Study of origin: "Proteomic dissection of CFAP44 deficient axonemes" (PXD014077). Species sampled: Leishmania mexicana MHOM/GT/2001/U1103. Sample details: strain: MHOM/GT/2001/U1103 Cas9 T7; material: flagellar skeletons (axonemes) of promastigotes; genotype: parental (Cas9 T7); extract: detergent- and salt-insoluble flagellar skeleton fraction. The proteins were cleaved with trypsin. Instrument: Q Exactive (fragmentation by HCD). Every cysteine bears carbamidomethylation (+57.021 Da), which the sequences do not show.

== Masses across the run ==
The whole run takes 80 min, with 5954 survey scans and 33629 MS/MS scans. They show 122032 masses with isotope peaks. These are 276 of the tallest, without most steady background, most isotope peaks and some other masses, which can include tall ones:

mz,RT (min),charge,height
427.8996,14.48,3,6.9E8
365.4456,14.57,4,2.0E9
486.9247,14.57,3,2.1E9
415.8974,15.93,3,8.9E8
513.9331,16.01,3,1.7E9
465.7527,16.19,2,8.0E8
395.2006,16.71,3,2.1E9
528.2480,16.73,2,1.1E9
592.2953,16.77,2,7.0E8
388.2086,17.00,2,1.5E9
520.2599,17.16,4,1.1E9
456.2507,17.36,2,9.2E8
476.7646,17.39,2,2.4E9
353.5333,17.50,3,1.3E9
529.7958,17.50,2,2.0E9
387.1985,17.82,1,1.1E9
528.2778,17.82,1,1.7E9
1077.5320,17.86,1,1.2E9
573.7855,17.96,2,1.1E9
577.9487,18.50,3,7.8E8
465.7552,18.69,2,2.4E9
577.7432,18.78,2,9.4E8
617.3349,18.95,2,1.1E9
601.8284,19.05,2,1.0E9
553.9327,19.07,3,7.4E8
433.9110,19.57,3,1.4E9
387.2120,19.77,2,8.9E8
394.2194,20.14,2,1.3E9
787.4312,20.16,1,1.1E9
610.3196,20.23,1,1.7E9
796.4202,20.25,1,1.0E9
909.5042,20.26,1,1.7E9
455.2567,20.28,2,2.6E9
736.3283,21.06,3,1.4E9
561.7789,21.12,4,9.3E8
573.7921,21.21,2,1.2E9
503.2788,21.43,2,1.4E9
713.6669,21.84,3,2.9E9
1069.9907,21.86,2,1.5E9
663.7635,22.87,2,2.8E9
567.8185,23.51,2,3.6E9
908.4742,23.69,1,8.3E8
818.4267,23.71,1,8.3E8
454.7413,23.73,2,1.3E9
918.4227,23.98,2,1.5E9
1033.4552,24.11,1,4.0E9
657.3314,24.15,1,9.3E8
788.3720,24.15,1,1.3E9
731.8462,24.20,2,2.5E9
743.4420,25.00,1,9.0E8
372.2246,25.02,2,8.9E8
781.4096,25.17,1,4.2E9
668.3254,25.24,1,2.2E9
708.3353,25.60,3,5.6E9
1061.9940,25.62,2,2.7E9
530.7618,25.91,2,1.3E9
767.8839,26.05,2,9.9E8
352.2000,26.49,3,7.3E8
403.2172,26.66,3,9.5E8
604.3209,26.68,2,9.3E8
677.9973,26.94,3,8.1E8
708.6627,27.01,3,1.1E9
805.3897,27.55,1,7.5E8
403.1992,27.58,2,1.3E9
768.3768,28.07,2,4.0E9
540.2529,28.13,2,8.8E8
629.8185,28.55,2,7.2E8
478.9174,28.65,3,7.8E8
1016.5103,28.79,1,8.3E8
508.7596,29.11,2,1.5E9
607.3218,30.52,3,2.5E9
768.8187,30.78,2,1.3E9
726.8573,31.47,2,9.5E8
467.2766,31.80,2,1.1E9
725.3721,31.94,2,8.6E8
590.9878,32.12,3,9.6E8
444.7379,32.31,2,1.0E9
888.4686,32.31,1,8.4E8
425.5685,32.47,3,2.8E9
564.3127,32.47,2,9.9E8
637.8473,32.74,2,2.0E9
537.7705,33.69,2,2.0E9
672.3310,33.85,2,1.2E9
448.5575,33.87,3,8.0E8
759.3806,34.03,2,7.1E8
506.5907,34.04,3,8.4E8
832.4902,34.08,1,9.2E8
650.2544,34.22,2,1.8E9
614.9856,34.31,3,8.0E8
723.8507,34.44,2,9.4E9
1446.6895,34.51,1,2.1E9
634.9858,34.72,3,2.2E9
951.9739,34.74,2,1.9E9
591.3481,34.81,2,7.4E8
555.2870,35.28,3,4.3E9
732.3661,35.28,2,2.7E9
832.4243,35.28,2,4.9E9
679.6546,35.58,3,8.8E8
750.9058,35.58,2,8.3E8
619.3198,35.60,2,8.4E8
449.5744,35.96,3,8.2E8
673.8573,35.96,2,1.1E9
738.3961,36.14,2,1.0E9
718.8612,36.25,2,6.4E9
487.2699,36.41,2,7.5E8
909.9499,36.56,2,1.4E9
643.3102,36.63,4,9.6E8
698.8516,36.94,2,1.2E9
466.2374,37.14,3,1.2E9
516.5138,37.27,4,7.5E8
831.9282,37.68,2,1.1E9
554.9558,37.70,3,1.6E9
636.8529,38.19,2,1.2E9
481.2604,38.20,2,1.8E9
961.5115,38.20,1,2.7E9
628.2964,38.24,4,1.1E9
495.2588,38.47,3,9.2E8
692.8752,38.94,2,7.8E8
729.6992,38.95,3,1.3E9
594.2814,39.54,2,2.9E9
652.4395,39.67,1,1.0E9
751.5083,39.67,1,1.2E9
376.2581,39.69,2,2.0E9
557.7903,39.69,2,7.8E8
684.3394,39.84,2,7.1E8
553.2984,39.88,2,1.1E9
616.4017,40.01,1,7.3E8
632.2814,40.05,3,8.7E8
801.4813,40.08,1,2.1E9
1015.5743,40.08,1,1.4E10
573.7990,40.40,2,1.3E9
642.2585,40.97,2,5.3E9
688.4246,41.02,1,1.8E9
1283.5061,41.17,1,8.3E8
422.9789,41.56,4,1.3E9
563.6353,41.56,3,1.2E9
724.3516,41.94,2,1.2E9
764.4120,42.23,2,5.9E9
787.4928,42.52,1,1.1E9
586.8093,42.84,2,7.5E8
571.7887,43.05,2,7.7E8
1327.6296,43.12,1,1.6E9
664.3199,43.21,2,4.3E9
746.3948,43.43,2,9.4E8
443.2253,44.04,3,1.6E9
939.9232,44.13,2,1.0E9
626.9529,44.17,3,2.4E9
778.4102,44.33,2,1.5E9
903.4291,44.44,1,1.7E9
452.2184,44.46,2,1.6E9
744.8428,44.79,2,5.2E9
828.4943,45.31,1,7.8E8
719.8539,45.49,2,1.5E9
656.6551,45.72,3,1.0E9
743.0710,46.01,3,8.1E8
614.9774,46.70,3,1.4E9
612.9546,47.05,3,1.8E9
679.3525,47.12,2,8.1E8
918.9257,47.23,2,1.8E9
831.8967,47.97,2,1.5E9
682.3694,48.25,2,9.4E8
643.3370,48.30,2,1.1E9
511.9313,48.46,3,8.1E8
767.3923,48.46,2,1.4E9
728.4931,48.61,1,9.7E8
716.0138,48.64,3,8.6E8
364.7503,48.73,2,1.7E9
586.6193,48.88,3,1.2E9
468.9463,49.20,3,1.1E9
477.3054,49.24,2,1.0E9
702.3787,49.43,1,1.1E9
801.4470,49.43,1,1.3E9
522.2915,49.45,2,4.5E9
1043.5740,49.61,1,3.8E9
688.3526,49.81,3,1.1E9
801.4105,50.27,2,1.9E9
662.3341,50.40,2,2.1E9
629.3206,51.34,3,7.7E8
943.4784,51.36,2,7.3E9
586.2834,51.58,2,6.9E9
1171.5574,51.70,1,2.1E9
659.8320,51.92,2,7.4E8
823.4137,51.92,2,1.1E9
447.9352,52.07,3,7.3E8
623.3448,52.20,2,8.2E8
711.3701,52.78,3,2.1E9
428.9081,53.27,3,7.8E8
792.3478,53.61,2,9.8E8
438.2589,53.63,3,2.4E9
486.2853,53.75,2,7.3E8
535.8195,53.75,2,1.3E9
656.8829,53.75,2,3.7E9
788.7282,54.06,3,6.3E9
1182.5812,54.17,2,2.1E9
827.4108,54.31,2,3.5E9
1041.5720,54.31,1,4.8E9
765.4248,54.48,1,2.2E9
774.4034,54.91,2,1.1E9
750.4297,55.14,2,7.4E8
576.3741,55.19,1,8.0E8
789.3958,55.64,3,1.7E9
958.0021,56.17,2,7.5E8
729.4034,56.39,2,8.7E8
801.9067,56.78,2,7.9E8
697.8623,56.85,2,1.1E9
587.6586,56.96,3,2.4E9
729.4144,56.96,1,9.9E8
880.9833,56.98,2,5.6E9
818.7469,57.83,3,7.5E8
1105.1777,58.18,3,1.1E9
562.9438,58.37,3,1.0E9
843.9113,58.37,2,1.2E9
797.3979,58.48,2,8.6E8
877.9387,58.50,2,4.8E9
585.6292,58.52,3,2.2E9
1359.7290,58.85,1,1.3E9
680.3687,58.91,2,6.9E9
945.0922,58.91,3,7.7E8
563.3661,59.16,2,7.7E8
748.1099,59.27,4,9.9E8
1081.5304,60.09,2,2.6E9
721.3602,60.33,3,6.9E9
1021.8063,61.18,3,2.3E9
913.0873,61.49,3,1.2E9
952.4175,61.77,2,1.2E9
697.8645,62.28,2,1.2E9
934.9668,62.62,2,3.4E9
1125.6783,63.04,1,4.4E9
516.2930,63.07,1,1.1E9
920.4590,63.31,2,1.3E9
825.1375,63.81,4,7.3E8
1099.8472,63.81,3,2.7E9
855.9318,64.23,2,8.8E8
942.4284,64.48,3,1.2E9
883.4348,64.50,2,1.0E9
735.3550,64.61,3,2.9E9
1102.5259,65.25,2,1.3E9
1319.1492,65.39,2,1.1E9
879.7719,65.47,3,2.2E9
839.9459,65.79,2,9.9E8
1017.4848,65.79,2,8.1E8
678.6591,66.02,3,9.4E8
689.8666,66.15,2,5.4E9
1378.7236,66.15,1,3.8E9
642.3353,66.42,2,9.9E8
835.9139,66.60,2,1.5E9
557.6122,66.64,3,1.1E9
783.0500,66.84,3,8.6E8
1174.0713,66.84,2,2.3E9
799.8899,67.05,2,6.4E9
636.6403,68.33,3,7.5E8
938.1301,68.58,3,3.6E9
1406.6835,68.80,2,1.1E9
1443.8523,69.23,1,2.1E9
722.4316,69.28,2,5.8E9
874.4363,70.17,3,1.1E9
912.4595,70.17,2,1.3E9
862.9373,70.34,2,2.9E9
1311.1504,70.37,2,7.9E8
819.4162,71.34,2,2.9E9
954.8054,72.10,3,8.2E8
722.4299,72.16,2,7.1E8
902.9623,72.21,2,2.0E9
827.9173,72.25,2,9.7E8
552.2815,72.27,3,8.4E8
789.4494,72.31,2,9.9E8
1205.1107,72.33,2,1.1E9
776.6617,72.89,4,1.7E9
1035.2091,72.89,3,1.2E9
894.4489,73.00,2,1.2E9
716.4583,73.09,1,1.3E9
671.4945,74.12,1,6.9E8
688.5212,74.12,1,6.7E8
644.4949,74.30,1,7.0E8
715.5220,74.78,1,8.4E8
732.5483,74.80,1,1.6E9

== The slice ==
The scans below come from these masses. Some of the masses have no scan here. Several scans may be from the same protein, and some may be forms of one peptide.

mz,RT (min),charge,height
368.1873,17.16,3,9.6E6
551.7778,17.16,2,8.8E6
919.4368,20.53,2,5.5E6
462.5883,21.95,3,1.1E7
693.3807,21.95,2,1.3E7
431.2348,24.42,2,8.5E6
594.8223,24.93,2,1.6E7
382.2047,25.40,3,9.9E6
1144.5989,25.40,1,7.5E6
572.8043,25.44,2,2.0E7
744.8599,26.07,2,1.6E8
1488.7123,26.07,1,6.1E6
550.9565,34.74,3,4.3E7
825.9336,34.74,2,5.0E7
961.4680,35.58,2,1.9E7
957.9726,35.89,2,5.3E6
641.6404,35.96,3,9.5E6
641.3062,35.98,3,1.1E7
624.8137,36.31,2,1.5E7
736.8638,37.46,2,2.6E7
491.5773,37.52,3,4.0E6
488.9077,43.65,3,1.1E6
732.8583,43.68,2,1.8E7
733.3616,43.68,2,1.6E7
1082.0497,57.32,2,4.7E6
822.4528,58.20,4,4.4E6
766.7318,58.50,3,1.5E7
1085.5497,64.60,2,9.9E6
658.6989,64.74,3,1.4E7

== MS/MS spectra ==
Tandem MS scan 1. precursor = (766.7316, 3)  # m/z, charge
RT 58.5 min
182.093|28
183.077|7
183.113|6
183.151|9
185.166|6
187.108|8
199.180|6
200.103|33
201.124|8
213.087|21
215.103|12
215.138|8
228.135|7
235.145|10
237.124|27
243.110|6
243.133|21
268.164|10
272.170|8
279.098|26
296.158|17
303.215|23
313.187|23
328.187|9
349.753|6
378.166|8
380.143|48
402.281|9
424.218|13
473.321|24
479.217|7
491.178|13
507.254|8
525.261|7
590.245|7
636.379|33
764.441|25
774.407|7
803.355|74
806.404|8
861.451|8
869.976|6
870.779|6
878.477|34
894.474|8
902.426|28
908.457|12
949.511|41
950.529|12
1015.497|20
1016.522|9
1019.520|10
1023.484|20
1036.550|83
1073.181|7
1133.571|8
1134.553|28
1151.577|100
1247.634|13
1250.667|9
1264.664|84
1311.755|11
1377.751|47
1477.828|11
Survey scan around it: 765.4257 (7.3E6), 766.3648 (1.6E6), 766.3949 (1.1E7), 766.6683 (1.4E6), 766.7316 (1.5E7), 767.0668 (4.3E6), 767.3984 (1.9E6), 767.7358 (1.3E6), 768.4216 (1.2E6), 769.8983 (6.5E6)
Candidate: QAIETYDVLLDSANQYAVRK via the M+1 peak (secure)
From: Uncharacterized protein (LMXM_26_1120, E9AY91)
Assignments: 303.215: y2 | 402.281: y3 | 473.321: y4 | 636.379: y5 | 764.441: y6 | 878.477: y7 | 949.511: y8 | 1036.550: y9 | 1151.577: y10 | 1264.664: y11 | 1377.751: y12 | 200.103: b2 | 313.187: b3 | 861.451: y7-NH3 | 1019.520: y9-NH3 | 1133.571: y10-H2O | 1134.553: y10-NH3 | 1247.634: y11-NH3 | 182.093: b2-H2O | 183.077: b2-NH3 | 296.158: b3-NH3 | 424.218: b4-H2O | 525.261: b5-H2O | 803.355: b7-H2O | 902.426: b8-H2O | 1015.497: b9-H2O | 187.108: int(DV-CO) | 215.103: int(DV) | 215.138: int(IE-CO) | 243.110: int(NQ) | 243.133: int(IE) | 279.098: int(YD) | 328.187: int(DVL) | 378.166: int(YDV) | 380.143: int(TYD) | 479.217: int(TYDV)

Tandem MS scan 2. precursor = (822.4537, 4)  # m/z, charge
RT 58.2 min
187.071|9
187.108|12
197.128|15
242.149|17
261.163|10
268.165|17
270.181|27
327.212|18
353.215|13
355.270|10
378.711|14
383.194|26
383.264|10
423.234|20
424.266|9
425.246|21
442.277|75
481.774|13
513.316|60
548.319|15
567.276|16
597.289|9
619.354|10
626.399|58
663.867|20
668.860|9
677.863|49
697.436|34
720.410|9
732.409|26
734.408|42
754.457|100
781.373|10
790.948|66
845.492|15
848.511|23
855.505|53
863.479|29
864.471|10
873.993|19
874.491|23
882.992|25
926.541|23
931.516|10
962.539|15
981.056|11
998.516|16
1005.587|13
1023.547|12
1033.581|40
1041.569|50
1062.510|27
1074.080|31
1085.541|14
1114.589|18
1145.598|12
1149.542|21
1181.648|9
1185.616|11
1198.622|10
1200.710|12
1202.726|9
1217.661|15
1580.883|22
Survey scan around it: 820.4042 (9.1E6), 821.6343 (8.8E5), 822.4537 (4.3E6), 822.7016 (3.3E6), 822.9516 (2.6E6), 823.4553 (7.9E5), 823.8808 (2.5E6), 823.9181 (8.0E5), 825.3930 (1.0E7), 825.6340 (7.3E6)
Candidate: RVAPPPSSAVAPSHILPSPVADVDATGALAPAVR (secure)
From: Uncharacterized protein (LMXM_08_0110, E9AM89)
Assignments: 442.277: y4 | 513.316: y5 | 626.399: y6 | 697.436: y7 | 754.457: y8 | 855.505: y9 | 926.541: y10 | 1041.569: y11 | 327.212: b3 | 424.266: b4 | 261.163: b5++ | 863.479: b9 | 962.539: b10 | 481.774: b10++ | 1033.581: b11 | 1217.661: b13 | 677.863: b14++ | 734.408: b15++ | 1580.883: b16 | 790.948: b16++ | 882.992: b18++ | 931.516: b19++ | 981.056: b20++ | 1074.080: b22++ | 425.246: y4-NH3 | 1023.547: y11-H2O | 423.234: b9-H2O++ | 668.860: b14-H2O++ | 873.993: b18-H2O++ | 1005.587: a11 | 187.071: int(AD) | 197.128: int(PV) | 242.149: int(AVA) | 268.165: int(VAP) | 383.194: int(PVAD) | 548.319: int(PSHIL) | 567.276: int(PSPVAD) | 597.289: int(PVADVD) | 874.491: b18-H2O++ isotope

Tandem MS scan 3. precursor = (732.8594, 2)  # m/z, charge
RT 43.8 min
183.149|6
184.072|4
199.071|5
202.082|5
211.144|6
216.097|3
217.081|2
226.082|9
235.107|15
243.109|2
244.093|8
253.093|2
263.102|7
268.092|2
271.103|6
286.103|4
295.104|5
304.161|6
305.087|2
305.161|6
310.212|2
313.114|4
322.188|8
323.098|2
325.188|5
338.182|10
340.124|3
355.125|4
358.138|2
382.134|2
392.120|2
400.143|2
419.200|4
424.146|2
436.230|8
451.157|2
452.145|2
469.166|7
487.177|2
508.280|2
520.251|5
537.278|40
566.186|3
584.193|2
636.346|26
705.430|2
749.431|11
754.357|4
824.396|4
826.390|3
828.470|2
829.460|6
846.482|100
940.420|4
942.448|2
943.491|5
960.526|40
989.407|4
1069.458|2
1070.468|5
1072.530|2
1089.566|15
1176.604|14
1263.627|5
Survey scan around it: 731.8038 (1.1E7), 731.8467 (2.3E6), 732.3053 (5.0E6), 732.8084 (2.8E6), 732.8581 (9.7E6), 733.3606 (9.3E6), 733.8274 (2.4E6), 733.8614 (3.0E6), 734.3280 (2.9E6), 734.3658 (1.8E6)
Candidate: GGSSSENPLVTNFR (secure)
From: Uncharacterized protein (LMXM_26_1120, E9AY91)
Assignments: 322.188: y2 | 436.230: y3 | 537.278: y4 | 636.346: y5 | 749.431: y6 | 846.482: y7 | 960.526: y8 | 1089.566: y9 | 1176.604: y10 | 1263.627: y11 | 202.082: b3 | 305.161: y2-NH3 | 419.200: y3-NH3 | 520.251: y4-NH3 | 828.470: y7-H2O | 829.460: y7-NH3 | 943.491: y8-NH3 | 1072.530: y9-NH3 | 184.072: b3-H2O | 271.103: b4-H2O | 358.138: b5-H2O | 487.177: b6-H2O | 183.149: int(PL-CO) | 199.071: int(SE-H2O) | 211.144: int(PL) | 216.097: int(TN) | 217.081: int(SE) | 226.082: int(EN-H2O) | 244.093: int(EN) | 310.212: int(PLV) | 325.188: int(NPL)

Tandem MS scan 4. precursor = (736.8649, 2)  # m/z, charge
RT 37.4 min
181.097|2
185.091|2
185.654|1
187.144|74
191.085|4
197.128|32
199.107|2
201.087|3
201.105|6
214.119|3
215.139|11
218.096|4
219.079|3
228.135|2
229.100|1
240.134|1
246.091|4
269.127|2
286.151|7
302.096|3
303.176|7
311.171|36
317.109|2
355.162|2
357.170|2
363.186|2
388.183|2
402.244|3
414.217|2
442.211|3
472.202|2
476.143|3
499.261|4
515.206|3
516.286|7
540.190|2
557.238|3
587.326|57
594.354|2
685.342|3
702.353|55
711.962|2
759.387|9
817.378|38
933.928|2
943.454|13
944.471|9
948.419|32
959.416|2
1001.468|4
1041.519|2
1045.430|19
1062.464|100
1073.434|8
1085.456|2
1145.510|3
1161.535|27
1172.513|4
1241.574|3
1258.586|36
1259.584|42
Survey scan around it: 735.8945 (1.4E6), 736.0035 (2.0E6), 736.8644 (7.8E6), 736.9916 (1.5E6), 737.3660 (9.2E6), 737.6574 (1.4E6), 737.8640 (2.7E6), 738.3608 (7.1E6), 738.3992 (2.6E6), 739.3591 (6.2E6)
Candidate: TIPVNMDDANVQR (secure)
From: Uncharacterized protein (LMXM_26_1120, E9AY91)
Assignments: 303.176: y2 | 402.244: y3 | 516.286: y4 | 587.326: y5 | 702.353: y6 | 817.378: y7 | 948.419: y8 | 1062.464: y9 | 1161.535: y10 | 1258.586: y11 | 215.139: b2 | 286.151: y2-NH3 | 499.261: y4-NH3 | 1045.430: y9-NH3 | 197.128: b2-H2O | 187.144: a2 | 214.119: int(VN) | 218.096: int(NM-CO) | 228.135: int(VQ) | 246.091: int(NM) | 302.096: int(DDA) | 311.171: int(PVN) | 442.211: int(PVNM) | 476.143: int(NMDD) | 557.238: int(PVNMD) | 1259.584: y11 isotope

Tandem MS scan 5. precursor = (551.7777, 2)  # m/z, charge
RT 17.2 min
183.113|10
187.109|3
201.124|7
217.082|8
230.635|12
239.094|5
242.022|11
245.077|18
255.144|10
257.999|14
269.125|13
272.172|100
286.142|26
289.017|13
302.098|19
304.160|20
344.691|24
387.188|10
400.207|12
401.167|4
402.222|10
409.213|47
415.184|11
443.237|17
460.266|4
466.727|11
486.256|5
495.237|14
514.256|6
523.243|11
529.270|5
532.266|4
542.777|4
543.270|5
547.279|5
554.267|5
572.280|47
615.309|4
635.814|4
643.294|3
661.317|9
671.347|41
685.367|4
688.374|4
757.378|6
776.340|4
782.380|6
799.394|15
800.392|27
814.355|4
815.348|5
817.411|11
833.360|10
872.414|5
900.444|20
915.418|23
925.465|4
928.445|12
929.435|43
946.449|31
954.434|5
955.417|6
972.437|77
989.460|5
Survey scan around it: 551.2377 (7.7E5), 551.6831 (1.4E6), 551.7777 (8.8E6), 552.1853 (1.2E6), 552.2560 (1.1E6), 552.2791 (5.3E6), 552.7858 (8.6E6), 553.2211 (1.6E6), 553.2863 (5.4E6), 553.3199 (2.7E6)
Candidate: LGDEVERER (secure)
From: Uncharacterized protein (LMXM_08_0110, E9AM89)
Assignments: 304.160: y2 | 460.266: y3 | 688.374: y5 | 344.691: y5++ | 817.411: y6 | 409.213: y6++ | 466.727: y7++ | 989.460: y8 | 495.237: y8++ | 286.142: b3 | 415.184: b4 | 514.256: b5 | 643.294: b6 | 799.394: b7 | 400.207: b7++ | 928.445: b8 | 443.237: y3-NH3 | 572.280: y4-NH3 | 671.347: y5-NH3 | 800.392: y6-NH3 | 915.418: y7-NH3 | 972.437: y8-NH3 | 782.380: b7-NH3 | 387.188: a4 | 486.256: a5 | 900.444: a8 | 542.777: parent-H2O++ | 543.270: parent-NH3++ | 217.082: int(DE-CO) | 245.077: int(DE) | 302.098: int(GDE) | 401.167: int(GDEV)

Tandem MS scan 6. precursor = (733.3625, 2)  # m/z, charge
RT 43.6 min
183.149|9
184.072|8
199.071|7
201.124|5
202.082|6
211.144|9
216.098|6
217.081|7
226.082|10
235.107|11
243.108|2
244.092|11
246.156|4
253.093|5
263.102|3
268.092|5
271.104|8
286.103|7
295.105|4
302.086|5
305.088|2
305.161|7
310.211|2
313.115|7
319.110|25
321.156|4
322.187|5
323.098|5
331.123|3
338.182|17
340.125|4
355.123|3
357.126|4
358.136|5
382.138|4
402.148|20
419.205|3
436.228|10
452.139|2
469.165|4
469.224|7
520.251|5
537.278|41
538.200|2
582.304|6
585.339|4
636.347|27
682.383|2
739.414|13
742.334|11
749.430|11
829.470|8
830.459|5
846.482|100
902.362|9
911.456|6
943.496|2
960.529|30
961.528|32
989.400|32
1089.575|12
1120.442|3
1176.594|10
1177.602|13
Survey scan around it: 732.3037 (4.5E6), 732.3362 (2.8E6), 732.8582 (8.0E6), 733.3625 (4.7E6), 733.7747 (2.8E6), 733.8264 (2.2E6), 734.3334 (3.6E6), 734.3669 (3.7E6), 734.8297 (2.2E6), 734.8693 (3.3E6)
Candidate: GGSSSENPLVTNFR via the M+1 peak (secure)
From: Uncharacterized protein (LMXM_26_1120, E9AY91)
Assignments: 322.187: y2 | 436.228: y3 | 537.278: y4 | 636.347: y5 | 749.430: y6 | 846.482: y7 | 960.529: y8 | 1089.575: y9 | 1176.594: y10 | 202.082: b3 | 305.161: y2-NH3 | 419.205: y3-NH3 | 520.251: y4-NH3 | 943.496: y8-NH3 | 184.072: b3-H2O | 271.104: b4-H2O | 358.136: b5-H2O | 183.149: int(PL-CO) | 199.071: int(SE-H2O) | 201.124: int(VT) | 211.144: int(PL) | 216.098: int(TN) | 217.081: int(SE) | 226.082: int(EN-H2O) | 244.092: int(EN) | 310.211: int(PLV) | 313.115: int(SEN-H2O) | 331.123: int(SEN) | 961.528: y8 isotope | 1177.602: y10 isotope

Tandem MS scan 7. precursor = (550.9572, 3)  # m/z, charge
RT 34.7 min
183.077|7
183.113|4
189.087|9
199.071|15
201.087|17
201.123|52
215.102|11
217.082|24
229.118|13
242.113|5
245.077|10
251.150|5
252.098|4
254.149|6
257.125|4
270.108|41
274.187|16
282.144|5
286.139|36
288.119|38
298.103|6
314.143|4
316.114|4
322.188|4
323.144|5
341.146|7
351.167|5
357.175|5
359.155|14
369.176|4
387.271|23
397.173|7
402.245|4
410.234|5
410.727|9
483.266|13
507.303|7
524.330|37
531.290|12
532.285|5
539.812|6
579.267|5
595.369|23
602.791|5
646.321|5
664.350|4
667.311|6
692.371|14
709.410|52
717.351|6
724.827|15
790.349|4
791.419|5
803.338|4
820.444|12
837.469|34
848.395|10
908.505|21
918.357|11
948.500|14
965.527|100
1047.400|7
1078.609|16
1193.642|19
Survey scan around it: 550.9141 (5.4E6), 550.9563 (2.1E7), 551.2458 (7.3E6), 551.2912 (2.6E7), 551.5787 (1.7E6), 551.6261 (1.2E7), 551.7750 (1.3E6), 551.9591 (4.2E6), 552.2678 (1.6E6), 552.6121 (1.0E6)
Candidate: ASEAVDIGAQNAHLVR (secure)
From: Uncharacterized protein (LMXM_26_1120, E9AY91)
Assignments: 274.187: y2 | 387.271: y3 | 524.330: y4 | 595.369: y5 | 709.410: y6 | 837.469: y7 | 908.505: y8 | 965.527: y9 | 483.266: y9++ | 1078.609: y10 | 539.812: y10++ | 1193.642: y11 | 288.119: b3 | 359.155: b4 | 507.303: y4-NH3 | 820.444: y7-NH3 | 410.727: y7-NH3++ | 948.500: y9-NH3 | 270.108: b3-H2O | 341.146: b4-H2O | 183.077: int(EA-H2O) | 189.087: int(SE-CO) | 199.071: int(SE-H2O) | 201.087: int(EA) | 201.123: int(DI-CO) | 215.102: int(VD) | 217.082: int(SE) | 229.118: int(DI) | 251.150: int(HL) | 257.125: int(GAQ) | 286.139: int(AVD) | 314.143: int(AQN) | 322.188: int(AHL) | 323.144: int(NAH) | 357.175: int(DIGA)
Further peaks fit a co-eluting peptide: AMDEAERMADEVQR, 3+, precursor 550.91. Ions: 402.245: y3 | 531.290: y4 | 717.351: y6 | 803.338: b7 | 848.395: y7

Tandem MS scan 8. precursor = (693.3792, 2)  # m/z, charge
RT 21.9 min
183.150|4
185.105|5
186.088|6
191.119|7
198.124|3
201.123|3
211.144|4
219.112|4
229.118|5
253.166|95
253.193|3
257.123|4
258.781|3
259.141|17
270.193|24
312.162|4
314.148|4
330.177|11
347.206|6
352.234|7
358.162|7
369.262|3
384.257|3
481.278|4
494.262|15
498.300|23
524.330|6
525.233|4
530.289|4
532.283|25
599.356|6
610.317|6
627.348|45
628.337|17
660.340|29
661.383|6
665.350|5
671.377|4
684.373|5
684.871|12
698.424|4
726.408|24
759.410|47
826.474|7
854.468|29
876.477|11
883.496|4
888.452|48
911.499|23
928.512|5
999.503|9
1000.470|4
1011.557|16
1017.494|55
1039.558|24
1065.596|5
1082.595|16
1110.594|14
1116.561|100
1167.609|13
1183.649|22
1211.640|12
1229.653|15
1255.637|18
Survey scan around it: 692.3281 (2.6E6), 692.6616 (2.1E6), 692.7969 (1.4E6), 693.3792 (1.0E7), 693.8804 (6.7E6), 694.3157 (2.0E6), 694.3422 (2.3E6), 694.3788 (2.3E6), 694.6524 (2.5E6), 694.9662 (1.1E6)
Candidate: LRVEEVQGQATR (secure)
From: Uncharacterized protein (LMXM_08_0110, E9AM89)
Assignments: 347.206: y3 | 532.283: y5 | 660.340: y6 | 759.410: y7 | 888.452: y8 | 1017.494: y9 | 1116.561: y10 | 270.193: b2 | 369.262: b3 | 498.300: b4 | 627.348: b5 | 726.408: b6 | 854.468: b7 | 911.499: b8 | 1039.558: b9 | 1110.594: b10 | 1211.640: b11 | 259.141: y2-NH3 | 330.177: y3-NH3 | 999.503: y9-H2O | 1000.470: y9-NH3 | 1255.637: y11-NH3 | 253.166: b2-NH3 | 352.234: b3-NH3 | 481.278: b4-NH3 | 610.317: b5-NH3 | 698.424: a6 | 826.474: a7 | 883.496: a8 | 1011.557: a9 | 1082.595: a10 | 1183.649: a11 | 684.373: parent-H2O++ | 684.871: parent-NH3++ | 186.088: int(QG) | 201.123: int(VE-CO) | 229.118: int(VE) | 257.123: int(GQA) | 314.148: int(QGQ) | 358.162: int(VEE)

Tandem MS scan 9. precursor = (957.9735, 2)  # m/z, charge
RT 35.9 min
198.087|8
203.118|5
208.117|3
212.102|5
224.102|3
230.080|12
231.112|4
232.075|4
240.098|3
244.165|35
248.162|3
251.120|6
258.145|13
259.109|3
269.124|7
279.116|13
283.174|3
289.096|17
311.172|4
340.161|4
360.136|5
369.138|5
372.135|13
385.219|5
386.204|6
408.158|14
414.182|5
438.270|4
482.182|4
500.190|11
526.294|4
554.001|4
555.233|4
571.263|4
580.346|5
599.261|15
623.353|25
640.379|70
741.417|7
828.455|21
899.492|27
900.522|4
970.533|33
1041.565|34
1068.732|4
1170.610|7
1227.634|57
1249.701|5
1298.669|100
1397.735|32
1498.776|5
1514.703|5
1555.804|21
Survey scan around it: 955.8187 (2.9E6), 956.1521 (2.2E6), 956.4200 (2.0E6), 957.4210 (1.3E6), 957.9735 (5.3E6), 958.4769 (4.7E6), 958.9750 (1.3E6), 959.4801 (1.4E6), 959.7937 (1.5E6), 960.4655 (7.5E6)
Candidate: GACAGTVAGEAAASTPPSAIR (secure)
From: Uncharacterized protein (LMXM_08_0110, E9AM89)
Assignments: 640.379: y6 | 741.417: y7 | 828.455: y8 | 899.492: y9 | 970.533: y10 | 1041.565: y11 | 1170.610: y12 | 1227.634: y13 | 1298.669: y14 | 1397.735: y15 | 1498.776: y16 | 1555.804: y17 | 289.096: b3 | 360.136: b4 | 526.294: y5-NH3 | 623.353: y6-NH3 | 500.190: b6-H2O | 599.261: b7-H2O | 232.075: int(AC) | 258.145: int(GTV)

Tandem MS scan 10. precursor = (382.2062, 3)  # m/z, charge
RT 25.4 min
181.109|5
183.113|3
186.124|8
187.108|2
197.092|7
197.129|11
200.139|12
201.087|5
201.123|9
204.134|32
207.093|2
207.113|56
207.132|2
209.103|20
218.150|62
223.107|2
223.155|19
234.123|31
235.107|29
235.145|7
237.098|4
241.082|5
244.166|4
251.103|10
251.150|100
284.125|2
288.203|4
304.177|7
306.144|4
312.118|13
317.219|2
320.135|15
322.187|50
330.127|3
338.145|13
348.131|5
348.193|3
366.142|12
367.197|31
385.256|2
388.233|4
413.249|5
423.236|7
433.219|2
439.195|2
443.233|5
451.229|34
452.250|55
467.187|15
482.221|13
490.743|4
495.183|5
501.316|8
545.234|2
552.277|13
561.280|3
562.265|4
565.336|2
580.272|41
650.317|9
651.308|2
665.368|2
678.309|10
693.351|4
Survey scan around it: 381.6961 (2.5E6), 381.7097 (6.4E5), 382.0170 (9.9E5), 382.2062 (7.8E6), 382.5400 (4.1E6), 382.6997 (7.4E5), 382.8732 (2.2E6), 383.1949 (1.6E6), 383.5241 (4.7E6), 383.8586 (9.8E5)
Candidate: LHAEEIAYAK (secure)
From: Uncharacterized protein (LMXM_26_1120, E9AY91)
Assignments: 218.150: y2 | 452.250: y4 | 565.336: y5 | 251.150: b2 | 322.187: b3 | 451.229: b4 | 580.272: b5 | 693.351: b6 | 200.139: y2-H2O | 201.123: y2-NH3 | 304.177: b3-H2O | 433.219: b4-H2O | 562.265: b5-H2O | 490.743: b9-H2O++ | 223.155: a2 | 423.236: a4 | 552.277: a5 | 181.109: int(HA-CO) | 201.087: int(AE) | 207.113: int(AY-CO) | 209.103: int(HA) | 235.107: int(AY) | 306.144: int(AYA) | 312.118: int(AEE-H2O) | 320.135: int(HAE-H2O) | 330.127: int(AEE) | 338.145: int(HAE) | 348.193: int(IAY) | 467.187: int(HAEE)

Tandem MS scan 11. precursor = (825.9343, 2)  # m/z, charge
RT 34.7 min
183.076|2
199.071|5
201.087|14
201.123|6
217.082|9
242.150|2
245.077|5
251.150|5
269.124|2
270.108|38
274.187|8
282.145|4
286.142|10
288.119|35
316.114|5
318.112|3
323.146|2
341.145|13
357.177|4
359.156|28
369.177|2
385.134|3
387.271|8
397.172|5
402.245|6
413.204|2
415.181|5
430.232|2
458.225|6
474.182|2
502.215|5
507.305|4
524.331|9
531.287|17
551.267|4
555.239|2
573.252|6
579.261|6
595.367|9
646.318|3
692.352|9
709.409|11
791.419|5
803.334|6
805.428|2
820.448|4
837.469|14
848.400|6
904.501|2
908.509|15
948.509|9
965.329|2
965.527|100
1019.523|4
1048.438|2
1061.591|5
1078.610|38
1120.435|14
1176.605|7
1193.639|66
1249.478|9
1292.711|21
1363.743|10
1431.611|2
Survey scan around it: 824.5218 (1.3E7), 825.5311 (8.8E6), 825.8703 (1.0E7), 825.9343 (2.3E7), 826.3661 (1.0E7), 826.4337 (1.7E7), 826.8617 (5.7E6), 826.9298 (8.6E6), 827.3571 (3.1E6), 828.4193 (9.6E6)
Same neutral mass as scan 7, in a different charge state and at about the same time. Shared peaks include scan 7's y4, y5, y6, y7, y8, y9, y10 and y11.
Candidate: ASEAVDIGAQNAHLVR (secure)
From: Uncharacterized protein (LMXM_26_1120, E9AY91)
Assignments: 274.187: y2 | 387.271: y3 | 524.331: y4 | 595.367: y5 | 709.409: y6 | 837.469: y7 | 908.509: y8 | 965.527: y9 | 1078.610: y10 | 1193.639: y11 | 1292.711: y12 | 1363.743: y13 | 288.119: b3 | 359.156: b4 | 458.225: b5 | 573.252: b6 | 507.305: y4-NH3 | 820.448: y7-NH3 | 948.509: y9-NH3 | 1061.591: y10-NH3 | 1176.605: y11-NH3 | 270.108: b3-H2O | 341.145: b4-H2O | 555.239: b6-H2O | 430.232: a5 | 183.076: int(EA-H2O) | 199.071: int(SE-H2O) | 201.087: int(EA) | 217.082: int(SE) | 242.150: int(IGA) | 251.150: int(HL) | 286.142: int(AVD) | 323.146: int(NAH) | 357.177: int(DIGA) | 415.181: int(EAVD)

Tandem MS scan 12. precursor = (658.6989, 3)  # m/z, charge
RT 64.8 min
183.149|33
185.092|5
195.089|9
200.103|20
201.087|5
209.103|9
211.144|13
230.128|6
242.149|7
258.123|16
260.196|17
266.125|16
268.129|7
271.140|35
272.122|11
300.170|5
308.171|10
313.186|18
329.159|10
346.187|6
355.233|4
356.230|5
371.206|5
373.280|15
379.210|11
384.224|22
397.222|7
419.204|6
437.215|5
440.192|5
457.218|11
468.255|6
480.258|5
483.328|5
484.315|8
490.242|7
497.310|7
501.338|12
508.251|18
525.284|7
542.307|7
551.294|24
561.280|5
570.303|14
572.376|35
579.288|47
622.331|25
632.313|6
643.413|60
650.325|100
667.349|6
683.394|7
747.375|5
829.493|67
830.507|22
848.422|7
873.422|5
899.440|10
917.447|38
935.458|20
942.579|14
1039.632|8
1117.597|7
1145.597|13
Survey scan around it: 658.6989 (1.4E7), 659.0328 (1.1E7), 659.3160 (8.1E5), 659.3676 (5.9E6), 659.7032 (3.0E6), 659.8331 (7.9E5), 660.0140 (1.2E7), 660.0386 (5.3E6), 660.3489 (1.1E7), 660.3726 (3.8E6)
Candidate: AAELGHAPTSPLWAAQLLK (secure)
From: Uncharacterized protein (LMXM_08_0110, E9AM89)
Assignments: 260.196: y2 | 373.280: y3 | 501.338: y4 | 572.376: y5 | 643.413: y6 | 829.493: y7 | 942.579: y8 | 1039.632: y9 | 272.122: b3 | 579.288: b6 | 650.325: b7 | 747.375: b8 | 848.422: b9 | 935.458: b10 | 1145.597: b12 | 483.328: y4-H2O | 484.315: y4-NH3 | 561.280: b6-H2O | 632.313: b7-H2O | 917.447: b10-H2O | 551.294: a6 | 622.331: a7 | 1117.597: a12 | 183.149: int(PL-CO) | 185.092: int(SP) | 195.089: int(GH) | 200.103: int(AQ) | 201.087: int(AE) | 209.103: int(HA) | 211.144: int(PL) | 230.128: int(WA-CO) | 242.149: int(QL) | 258.123: int(WA) | 266.125: int(GHA) | 271.140: int(AAQ) | 300.170: int(LW) | 308.171: int(LGH) | 313.186: int(AQL) | 329.159: int(WAA) | 355.233: int(QLL) | 371.206: int(LWA) | 379.210: int(LGHA) | 384.224: int(AAQL) | 397.222: int(PLW) | 437.215: int(ELGH) | 457.218: int(WAAQ)

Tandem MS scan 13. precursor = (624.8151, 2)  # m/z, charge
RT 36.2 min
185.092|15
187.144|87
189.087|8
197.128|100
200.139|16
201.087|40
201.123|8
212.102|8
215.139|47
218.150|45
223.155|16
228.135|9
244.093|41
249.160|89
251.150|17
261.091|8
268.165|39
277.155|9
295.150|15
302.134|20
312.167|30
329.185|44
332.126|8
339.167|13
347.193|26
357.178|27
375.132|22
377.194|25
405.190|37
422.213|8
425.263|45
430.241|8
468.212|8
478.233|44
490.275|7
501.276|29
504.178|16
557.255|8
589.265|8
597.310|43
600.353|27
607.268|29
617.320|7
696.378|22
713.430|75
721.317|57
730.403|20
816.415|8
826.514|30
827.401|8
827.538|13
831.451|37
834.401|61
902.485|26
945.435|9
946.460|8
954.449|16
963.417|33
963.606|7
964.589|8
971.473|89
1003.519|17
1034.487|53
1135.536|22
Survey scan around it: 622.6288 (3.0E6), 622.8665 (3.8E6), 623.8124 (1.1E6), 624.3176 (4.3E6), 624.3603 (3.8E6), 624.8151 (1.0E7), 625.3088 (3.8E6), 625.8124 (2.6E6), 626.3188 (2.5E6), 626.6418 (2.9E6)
Candidate: LTAELNEMEAK (probable)
From: Uncharacterized protein (LMXM_08_0110, E9AM89)
Assignments: 218.150: y2 | 347.193: y3 | 478.233: y4 | 607.268: y5 | 721.317: y6 | 834.401: y7 | 1034.487: y9 | 1135.536: y10 | 215.139: b2 | 200.139: y2-H2O | 201.123: y2-NH3 | 329.185: y3-H2O | 589.265: y5-H2O | 945.435: y8-H2O | 197.128: b2-H2O | 268.165: b3-H2O | 187.144: a2 | 302.134: int(TAE) | 332.126: int(MEA) | 339.167: int(ELN-H2O) | 357.178: int(ELN) | 375.132: int(NEM) | 504.178: int(NEME)

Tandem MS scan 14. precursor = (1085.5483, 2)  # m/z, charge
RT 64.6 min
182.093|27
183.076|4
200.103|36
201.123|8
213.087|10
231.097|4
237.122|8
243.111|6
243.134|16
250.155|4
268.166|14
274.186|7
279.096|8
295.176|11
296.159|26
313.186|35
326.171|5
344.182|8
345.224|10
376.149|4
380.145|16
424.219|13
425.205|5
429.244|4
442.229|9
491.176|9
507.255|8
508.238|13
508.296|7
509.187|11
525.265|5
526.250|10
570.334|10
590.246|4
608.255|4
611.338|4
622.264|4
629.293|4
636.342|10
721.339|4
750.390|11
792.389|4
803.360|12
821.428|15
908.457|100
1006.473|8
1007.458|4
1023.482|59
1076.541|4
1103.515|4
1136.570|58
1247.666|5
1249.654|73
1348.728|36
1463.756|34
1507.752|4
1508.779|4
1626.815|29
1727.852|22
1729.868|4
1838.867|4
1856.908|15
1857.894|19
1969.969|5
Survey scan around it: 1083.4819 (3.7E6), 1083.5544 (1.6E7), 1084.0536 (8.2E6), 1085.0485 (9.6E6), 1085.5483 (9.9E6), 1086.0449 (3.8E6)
Candidate: QAIETYDVLLDSANQYAVR via the M+1 peak (secure)
From: Uncharacterized protein (LMXM_26_1120, E9AY91)
Assignments: 274.186: y2 | 345.224: y3 | 508.296: y4 | 636.342: y5 | 750.390: y6 | 821.428: y7 | 908.457: y8 | 1023.482: y9 | 1136.570: y10 | 1249.654: y11 | 1348.728: y12 | 1463.756: y13 | 1626.815: y14 | 1727.852: y15 | 1856.908: y16 | 1969.969: y17 | 200.103: b2 | 313.186: b3 | 442.229: b4 | 1006.473: y9-NH3 | 1838.867: y16-H2O | 182.093: b2-H2O | 183.076: b2-NH3 | 295.176: b3-H2O | 296.159: b3-NH3 | 424.219: b4-H2O | 425.205: b4-NH3 | 525.265: b5-H2O | 526.250: b5-NH3 | 803.360: b7-H2O | 1076.541: parent-NH3++ | 213.087: int(ET-H2O) | 231.097: int(ET) | 243.111: int(NQ) | 243.134: int(IE) | 279.096: int(YD) | 326.171: int(IET-H2O) | 344.182: int(IET) | 380.145: int(TYD) | 509.187: int(ETYD)

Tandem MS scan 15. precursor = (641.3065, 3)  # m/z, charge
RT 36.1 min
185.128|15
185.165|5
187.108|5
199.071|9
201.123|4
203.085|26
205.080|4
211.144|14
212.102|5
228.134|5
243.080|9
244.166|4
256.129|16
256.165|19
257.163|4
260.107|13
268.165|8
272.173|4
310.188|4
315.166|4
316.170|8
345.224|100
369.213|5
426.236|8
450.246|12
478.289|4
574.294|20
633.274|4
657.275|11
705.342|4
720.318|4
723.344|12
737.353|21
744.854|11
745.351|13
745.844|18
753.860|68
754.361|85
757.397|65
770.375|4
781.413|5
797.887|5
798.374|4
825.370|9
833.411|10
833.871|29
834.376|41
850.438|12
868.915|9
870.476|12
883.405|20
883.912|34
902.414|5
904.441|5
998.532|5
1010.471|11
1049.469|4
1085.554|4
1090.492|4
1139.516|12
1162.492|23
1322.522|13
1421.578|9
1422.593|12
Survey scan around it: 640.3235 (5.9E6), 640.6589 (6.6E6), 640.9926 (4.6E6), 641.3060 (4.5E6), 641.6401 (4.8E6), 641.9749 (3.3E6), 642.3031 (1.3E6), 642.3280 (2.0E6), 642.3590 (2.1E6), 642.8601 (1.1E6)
Candidate: GVVCPNRECIYNDGLR (secure)
From: Uncharacterized protein (LMXM_26_1120, E9AY91)
Assignments: 345.224: y3 | 574.294: y5 | 737.353: y6 | 850.438: y7 | 1010.471: y8 | 1139.516: y9 | 705.342: y11++ | 753.860: y12++ | 833.871: y13++ | 883.405: y14++ | 256.165: b3 | 720.318: y6-NH3 | 833.411: y7-NH3 | 744.854: y12-H2O++ | 745.351: y12-NH3++ | 825.370: y13-NH3++ | 657.275: int(PNREC) | 754.361: y12++ isotope | 834.376: y13++ isotope | 883.912: y14++ isotope

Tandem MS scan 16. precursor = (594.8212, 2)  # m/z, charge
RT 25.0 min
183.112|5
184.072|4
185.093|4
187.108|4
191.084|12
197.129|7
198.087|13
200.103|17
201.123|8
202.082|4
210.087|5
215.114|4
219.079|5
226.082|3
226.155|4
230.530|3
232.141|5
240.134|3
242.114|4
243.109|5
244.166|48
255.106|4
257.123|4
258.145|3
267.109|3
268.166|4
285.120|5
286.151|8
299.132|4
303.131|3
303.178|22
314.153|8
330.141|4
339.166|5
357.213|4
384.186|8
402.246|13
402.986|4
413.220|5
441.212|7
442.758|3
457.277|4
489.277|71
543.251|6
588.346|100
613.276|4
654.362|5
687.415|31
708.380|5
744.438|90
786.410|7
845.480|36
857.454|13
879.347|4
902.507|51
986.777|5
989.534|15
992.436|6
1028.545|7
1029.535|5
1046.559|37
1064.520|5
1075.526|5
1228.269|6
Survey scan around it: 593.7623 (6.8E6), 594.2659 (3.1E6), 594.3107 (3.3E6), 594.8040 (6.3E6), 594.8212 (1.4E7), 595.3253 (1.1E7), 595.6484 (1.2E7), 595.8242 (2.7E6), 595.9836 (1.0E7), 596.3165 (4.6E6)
Candidate: AAGSGTGVVSVAGR (secure)
From: Uncharacterized protein (LMXM_26_1120, E9AY91)
Assignments: 232.141: y2 | 303.178: y3 | 402.246: y4 | 489.277: y5 | 588.346: y6 | 687.415: y7 | 744.438: y8 | 845.480: y9 | 902.507: y10 | 989.534: y11 | 1046.559: y12 | 200.103: b3 | 215.114: y2-NH3 | 286.151: y3-NH3 | 1028.545: y12-H2O | 1029.535: y12-NH3 | 184.072: int(GSG-H2O) | 187.108: int(VS) | 202.082: int(GSG) | 240.134: int(TGV-H2O) | 258.145: int(TGV) | 303.131: int(GSGT) | 357.213: int(TGVV)

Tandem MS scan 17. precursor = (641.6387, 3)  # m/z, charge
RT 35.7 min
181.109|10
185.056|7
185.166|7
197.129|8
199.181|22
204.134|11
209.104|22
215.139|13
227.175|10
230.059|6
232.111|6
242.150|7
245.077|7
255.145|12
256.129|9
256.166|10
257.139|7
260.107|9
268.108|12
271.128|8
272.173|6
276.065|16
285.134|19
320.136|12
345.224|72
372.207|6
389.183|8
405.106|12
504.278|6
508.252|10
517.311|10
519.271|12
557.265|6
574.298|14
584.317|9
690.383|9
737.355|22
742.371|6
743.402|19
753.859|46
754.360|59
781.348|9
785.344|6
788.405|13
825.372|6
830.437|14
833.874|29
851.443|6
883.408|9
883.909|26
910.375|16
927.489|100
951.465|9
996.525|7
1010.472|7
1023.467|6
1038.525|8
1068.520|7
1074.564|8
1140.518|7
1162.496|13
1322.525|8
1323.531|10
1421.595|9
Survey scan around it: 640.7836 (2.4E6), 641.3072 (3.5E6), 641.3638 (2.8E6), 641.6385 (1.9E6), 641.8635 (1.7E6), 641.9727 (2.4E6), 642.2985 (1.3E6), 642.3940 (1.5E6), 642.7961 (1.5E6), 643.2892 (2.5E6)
Candidate: GVVCPNRECIYNDGLR via the M+1 peak (probable)
From: Uncharacterized protein (LMXM_26_1120, E9AY91)
Assignments: 345.224: y3 | 574.298: y5 | 737.355: y6 | 1010.472: y8 | 753.859: y12++ | 833.874: y13++ | 883.408: y14++ | 256.166: b3 | 557.265: y5-NH3 | 754.360: y12++ isotope | 883.909: y14++ isotope

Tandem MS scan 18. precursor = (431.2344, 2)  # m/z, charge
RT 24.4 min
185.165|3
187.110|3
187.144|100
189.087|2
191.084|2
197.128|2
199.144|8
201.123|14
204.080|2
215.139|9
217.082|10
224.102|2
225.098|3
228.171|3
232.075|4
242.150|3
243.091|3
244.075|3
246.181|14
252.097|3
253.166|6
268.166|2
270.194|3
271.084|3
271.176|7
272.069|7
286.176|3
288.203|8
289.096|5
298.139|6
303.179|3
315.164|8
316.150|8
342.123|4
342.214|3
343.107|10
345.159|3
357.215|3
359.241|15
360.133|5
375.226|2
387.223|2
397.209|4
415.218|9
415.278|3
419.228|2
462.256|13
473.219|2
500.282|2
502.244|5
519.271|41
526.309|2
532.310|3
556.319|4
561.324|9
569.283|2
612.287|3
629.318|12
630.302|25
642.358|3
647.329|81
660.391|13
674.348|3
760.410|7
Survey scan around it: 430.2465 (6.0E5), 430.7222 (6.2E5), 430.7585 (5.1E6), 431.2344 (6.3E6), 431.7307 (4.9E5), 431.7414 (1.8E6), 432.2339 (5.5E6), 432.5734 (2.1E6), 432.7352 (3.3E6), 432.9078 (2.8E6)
Candidate: TLQCALR (secure)
From: Uncharacterized protein (LMXM_26_1120, E9AY91)
Assignments: 288.203: y2 | 359.241: y3 | 519.271: y4 | 647.329: y5 | 760.410: y6 | 215.139: b2 | 270.194: y2-H2O | 271.176: y2-NH3 | 342.214: y3-NH3 | 502.244: y4-NH3 | 630.302: y5-NH3 | 197.128: b2-H2O | 187.144: a2 | 204.080: int(CA-CO) | 232.075: int(CA) | 242.150: int(LQ) | 289.096: int(QC) | 345.159: int(CAL) | 360.133: int(QCA) | 473.219: int(LQCA)
Further peaks fit a co-eluting peptide: TVVVSEVK, 2+, precursor 430.76. Ions: 201.123: b2 | 246.181: y2 | 375.226: y3 | 462.256: y4 | 561.324: y5 | 660.391: y6

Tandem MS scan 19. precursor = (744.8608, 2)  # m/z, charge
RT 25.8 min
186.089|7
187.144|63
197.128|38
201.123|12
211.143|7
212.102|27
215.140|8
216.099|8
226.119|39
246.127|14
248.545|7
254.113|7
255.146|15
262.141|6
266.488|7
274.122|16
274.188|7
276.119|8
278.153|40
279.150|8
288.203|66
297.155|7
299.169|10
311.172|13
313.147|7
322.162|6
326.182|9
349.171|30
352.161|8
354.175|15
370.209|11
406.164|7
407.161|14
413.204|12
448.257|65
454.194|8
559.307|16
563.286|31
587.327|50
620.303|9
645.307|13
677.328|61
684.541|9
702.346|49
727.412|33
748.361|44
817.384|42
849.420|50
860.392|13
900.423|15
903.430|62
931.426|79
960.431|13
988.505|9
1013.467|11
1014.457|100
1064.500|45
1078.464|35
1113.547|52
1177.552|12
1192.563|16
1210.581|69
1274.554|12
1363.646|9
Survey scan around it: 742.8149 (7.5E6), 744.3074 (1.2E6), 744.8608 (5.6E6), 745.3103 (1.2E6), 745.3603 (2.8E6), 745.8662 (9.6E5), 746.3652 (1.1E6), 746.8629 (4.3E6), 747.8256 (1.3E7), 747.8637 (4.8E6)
Against scan 4, the neutral mass is about 15.99 Da heavier. Shared peaks include scan 4's b2, y5, y6 and y7. Shifted by that mass: that scan's y9 to 1078.464.
Candidate: TIPVNM(+15.99)DDANVQR (probable)
From: Uncharacterized protein (LMXM_26_1120, E9AY91)
Assignments: 587.327: y5 | 702.346: y6 | 817.384: y7 | 1078.464: y9 | 215.140: b2 | 900.423: y8-CH4SO | 1014.457: y9-CH4SO | 1210.581: y11-CH4SO | 197.128: b2-H2O | 187.144: a2

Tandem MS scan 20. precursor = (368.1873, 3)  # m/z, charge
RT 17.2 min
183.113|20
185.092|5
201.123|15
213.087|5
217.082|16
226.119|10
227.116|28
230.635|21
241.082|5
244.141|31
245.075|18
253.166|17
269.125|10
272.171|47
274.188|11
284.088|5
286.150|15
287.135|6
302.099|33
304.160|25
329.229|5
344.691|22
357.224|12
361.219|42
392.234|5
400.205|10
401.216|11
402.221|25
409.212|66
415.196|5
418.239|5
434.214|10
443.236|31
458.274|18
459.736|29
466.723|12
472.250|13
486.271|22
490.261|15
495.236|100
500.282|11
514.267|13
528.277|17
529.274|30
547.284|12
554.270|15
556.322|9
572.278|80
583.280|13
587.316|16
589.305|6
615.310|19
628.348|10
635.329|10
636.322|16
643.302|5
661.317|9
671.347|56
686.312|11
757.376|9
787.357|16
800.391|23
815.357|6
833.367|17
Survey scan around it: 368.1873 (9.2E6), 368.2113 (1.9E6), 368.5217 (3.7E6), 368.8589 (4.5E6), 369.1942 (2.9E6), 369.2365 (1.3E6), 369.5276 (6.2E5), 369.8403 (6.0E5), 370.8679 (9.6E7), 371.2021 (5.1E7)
Same neutral mass as scan 5, at another charge and at about the same time. Shared peaks include scan 5's b7++, y2, y5++, y6++, y7++ and y8++.
Candidate: LGDEVERER (secure)
From: Uncharacterized protein (LMXM_08_0110, E9AM89)
Assignments: 304.160: y2 | 230.635: y3++ | 589.305: y4 | 344.691: y5++ | 409.212: y6++ | 466.723: y7++ | 495.236: y8++ | 400.205: b7++ | 286.150: y2-H2O | 287.135: y2-NH3 | 443.236: y3-NH3 | 572.278: y4-NH3 | 671.347: y5-NH3 | 800.391: y6-NH3 | 284.088: int(GDE-H2O) | 302.099: int(GDE) | 415.196: int(ERE)
Further peaks fit a co-eluting peptide: SRIEEESVR, 3+, precursor 368.86. Ions: 244.141: b2 | 274.188: y2 | 357.224: b3 | 361.219: y3 | 490.261: y4 | 615.310: b5

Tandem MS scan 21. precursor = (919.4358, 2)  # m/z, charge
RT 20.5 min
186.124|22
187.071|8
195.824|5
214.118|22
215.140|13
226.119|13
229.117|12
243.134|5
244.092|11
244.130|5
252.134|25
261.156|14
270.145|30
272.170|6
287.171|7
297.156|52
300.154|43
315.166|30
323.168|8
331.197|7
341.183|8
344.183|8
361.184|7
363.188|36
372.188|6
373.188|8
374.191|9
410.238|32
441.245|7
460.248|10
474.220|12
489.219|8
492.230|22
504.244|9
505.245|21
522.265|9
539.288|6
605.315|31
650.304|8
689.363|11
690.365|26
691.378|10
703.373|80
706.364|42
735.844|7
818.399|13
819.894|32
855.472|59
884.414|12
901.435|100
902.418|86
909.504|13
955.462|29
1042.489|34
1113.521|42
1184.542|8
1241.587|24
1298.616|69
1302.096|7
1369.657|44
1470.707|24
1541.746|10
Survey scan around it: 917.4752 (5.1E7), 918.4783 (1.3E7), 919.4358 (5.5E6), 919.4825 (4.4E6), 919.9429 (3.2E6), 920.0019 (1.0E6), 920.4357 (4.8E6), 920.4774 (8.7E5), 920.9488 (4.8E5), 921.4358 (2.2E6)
Candidate: GAAPATAGGAASHDGSVVADR (probable)
From: Uncharacterized protein (LMXM_26_1120, E9AY91)
Assignments: 361.184: y3 | 460.248: y4 | 703.373: y7 | 818.399: y8 | 955.462: y9 | 1042.489: y10 | 1113.521: y11 | 1184.542: y12 | 1241.587: y13 | 1298.616: y14 | 1369.657: y15 | 1470.707: y16 | 735.844: y16++ | 1541.746: y17 | 819.894: y18++ | 297.156: b4 | 522.265: b7-H2O | 226.119: int(ATA-H2O) | 244.130: int(ATA) | 252.134: int(PAT-H2O) | 270.145: int(PAT) | 341.183: int(APAT)

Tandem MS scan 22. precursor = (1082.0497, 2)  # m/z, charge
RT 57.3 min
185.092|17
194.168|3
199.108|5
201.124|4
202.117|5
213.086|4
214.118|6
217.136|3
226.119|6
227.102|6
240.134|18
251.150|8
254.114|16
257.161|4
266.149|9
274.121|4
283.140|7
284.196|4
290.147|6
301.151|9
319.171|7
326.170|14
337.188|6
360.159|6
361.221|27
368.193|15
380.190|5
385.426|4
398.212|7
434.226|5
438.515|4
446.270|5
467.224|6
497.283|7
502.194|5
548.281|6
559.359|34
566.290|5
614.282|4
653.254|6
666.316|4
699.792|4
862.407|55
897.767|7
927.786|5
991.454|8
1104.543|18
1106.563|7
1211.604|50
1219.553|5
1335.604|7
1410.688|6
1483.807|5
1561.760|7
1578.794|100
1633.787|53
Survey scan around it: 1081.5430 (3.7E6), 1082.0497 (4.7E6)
Candidate: GGVSPSVPAAQPYYNDIASIR via the M+1 peak (probable)
From: Uncharacterized protein (LMXM_08_0110, E9AM89)
Assignments: 446.270: y4 | 559.359: y5 | 1410.688: y12 | 1578.794: y14 | 214.118: b3 | 301.151: b4 | 1211.604: b13 | 1561.760: y14-NH3 | 283.140: b4-H2O | 380.190: b5-H2O | 467.224: b6-H2O | 566.290: b7-H2O | 240.134: int(PAA) | 368.193: int(PAAQ) | 653.254: int(PYYND)

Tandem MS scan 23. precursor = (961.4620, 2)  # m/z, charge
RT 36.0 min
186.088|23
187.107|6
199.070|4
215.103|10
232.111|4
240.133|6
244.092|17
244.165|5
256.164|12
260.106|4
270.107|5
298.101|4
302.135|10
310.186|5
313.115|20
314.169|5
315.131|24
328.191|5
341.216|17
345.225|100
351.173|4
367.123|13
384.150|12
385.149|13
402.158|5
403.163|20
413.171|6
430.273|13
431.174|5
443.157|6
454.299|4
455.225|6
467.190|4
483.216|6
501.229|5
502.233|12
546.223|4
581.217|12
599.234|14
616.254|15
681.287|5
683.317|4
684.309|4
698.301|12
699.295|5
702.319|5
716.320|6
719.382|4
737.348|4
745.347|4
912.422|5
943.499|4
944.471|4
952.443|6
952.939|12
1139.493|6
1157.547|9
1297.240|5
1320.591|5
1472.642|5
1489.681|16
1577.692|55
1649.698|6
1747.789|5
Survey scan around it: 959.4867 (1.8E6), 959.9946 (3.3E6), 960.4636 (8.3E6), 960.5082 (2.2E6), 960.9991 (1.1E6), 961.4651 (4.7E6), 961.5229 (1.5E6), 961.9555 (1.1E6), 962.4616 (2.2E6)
The same neutral mass as scan 15, at another charge and at about the same time. Recurring here: that scan's b3, y3, y6 and y9.
Candidate: GVVCPNRECIYNDGLR (probable)
From: Uncharacterized protein (LMXM_26_1120, E9AY91)
Assignments: 345.225: y3 | 737.348: y6 | 1139.493: y9 | 256.164: b3 | 912.422: b8 | 1577.692: b13 | 1747.789: b15 | 328.191: y3-NH3 | 1489.681: y12-NH3 | 745.347: y12-NH3++ | 1649.698: y13-NH3 | 952.443: parent-H2O++ | 952.939: parent-NH3++ | 385.149: int(ECI-H2O) | 403.163: int(ECI)

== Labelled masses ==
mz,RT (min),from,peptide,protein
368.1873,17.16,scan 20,LGDEVERER,Uncharacterized protein (E9AM89)
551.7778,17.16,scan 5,LGDEVERER,Uncharacterized protein (E9AM89)
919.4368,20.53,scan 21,GAAPATAGGAASHDGSVVADR,Uncharacterized protein (E9AY91)
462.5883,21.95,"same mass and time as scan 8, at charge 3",LRVEEVQGQATR,Uncharacterized protein (E9AM89)
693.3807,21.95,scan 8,LRVEEVQGQATR,Uncharacterized protein (E9AM89)
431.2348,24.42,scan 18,TLQCALR,Uncharacterized protein (E9AY91)
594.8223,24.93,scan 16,AAGSGTGVVSVAGR,Uncharacterized protein (E9AY91)
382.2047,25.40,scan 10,LHAEEIAYAK,Uncharacterized protein (E9AY91)
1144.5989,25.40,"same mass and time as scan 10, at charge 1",LHAEEIAYAK,Uncharacterized protein (E9AY91)
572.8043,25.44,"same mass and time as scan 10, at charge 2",LHAEEIAYAK,Uncharacterized protein (E9AY91)
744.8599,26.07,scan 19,TIPVNM(+15.99)DDANVQR,Uncharacterized protein (E9AY91)
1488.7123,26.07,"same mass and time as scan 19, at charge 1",TIPVNM(+15.99)DDANVQR,Uncharacterized protein (E9AY91)
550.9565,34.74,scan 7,ASEAVDIGAQNAHLVR,Uncharacterized protein (E9AY91)
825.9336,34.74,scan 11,ASEAVDIGAQNAHLVR,Uncharacterized protein (E9AY91)
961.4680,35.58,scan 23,GVVCPNRECIYNDGLR,Uncharacterized protein (E9AY91)
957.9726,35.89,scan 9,GACAGTVAGEAAASTPPSAIR,Uncharacterized protein (E9AM89)
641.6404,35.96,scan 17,GVVCPNRECIYNDGLR via the M+1 peak,Uncharacterized protein (E9AY91)
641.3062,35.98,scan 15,GVVCPNRECIYNDGLR,Uncharacterized protein (E9AY91)
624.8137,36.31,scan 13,LTAELNEMEAK,Uncharacterized protein (E9AM89)
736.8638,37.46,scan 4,TIPVNMDDANVQR,Uncharacterized protein (E9AY91)
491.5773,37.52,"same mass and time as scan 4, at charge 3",TIPVNMDDANVQR,Uncharacterized protein (E9AY91)
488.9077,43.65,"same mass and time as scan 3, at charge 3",GGSSSENPLVTNFR,Uncharacterized protein (E9AY91)
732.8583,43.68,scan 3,GGSSSENPLVTNFR,Uncharacterized protein (E9AY91)
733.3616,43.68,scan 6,GGSSSENPLVTNFR via the M+1 peak,Uncharacterized protein (E9AY91)
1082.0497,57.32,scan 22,GGVSPSVPAAQPYYNDIASIR via the M+1 peak,Uncharacterized protein (E9AM89)
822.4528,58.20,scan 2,RVAPPPSSAVAPSHILPSPVADVDATGALAPAVR,Uncharacterized protein (E9AM89)
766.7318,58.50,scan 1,QAIETYDVLLDSANQYAVRK via the M+1 peak,Uncharacterized protein (E9AY91)
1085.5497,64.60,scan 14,QAIETYDVLLDSANQYAVR via the M+1 peak,Uncharacterized protein (E9AY91)
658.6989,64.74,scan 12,AAELGHAPTSPLWAAQLLK,Uncharacterized protein (E9AM89)

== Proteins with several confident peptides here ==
- Scans 1, 3, 4, 6, 7, 10, 11, 14, 15, 16, 17, 18, 19, 21 and 23: 10 peptides of Uncharacterized protein (LMXM_26_1120, E9AY91). These scans cover residues 20-32, 70-90, 139-159, 171-186, 196-209, 319-334, 360-379 and 431-440 of its 463 residues.
- Scans 2, 5, 8, 9, 12, 13, 20 and 22: 7 peptides of Uncharacterized protein (LMXM_08_0110, E9AM89). These scans cover residues 7-27, 92-125, 271-289, 318-338, 450-470 and 490-500 of its 643 residues.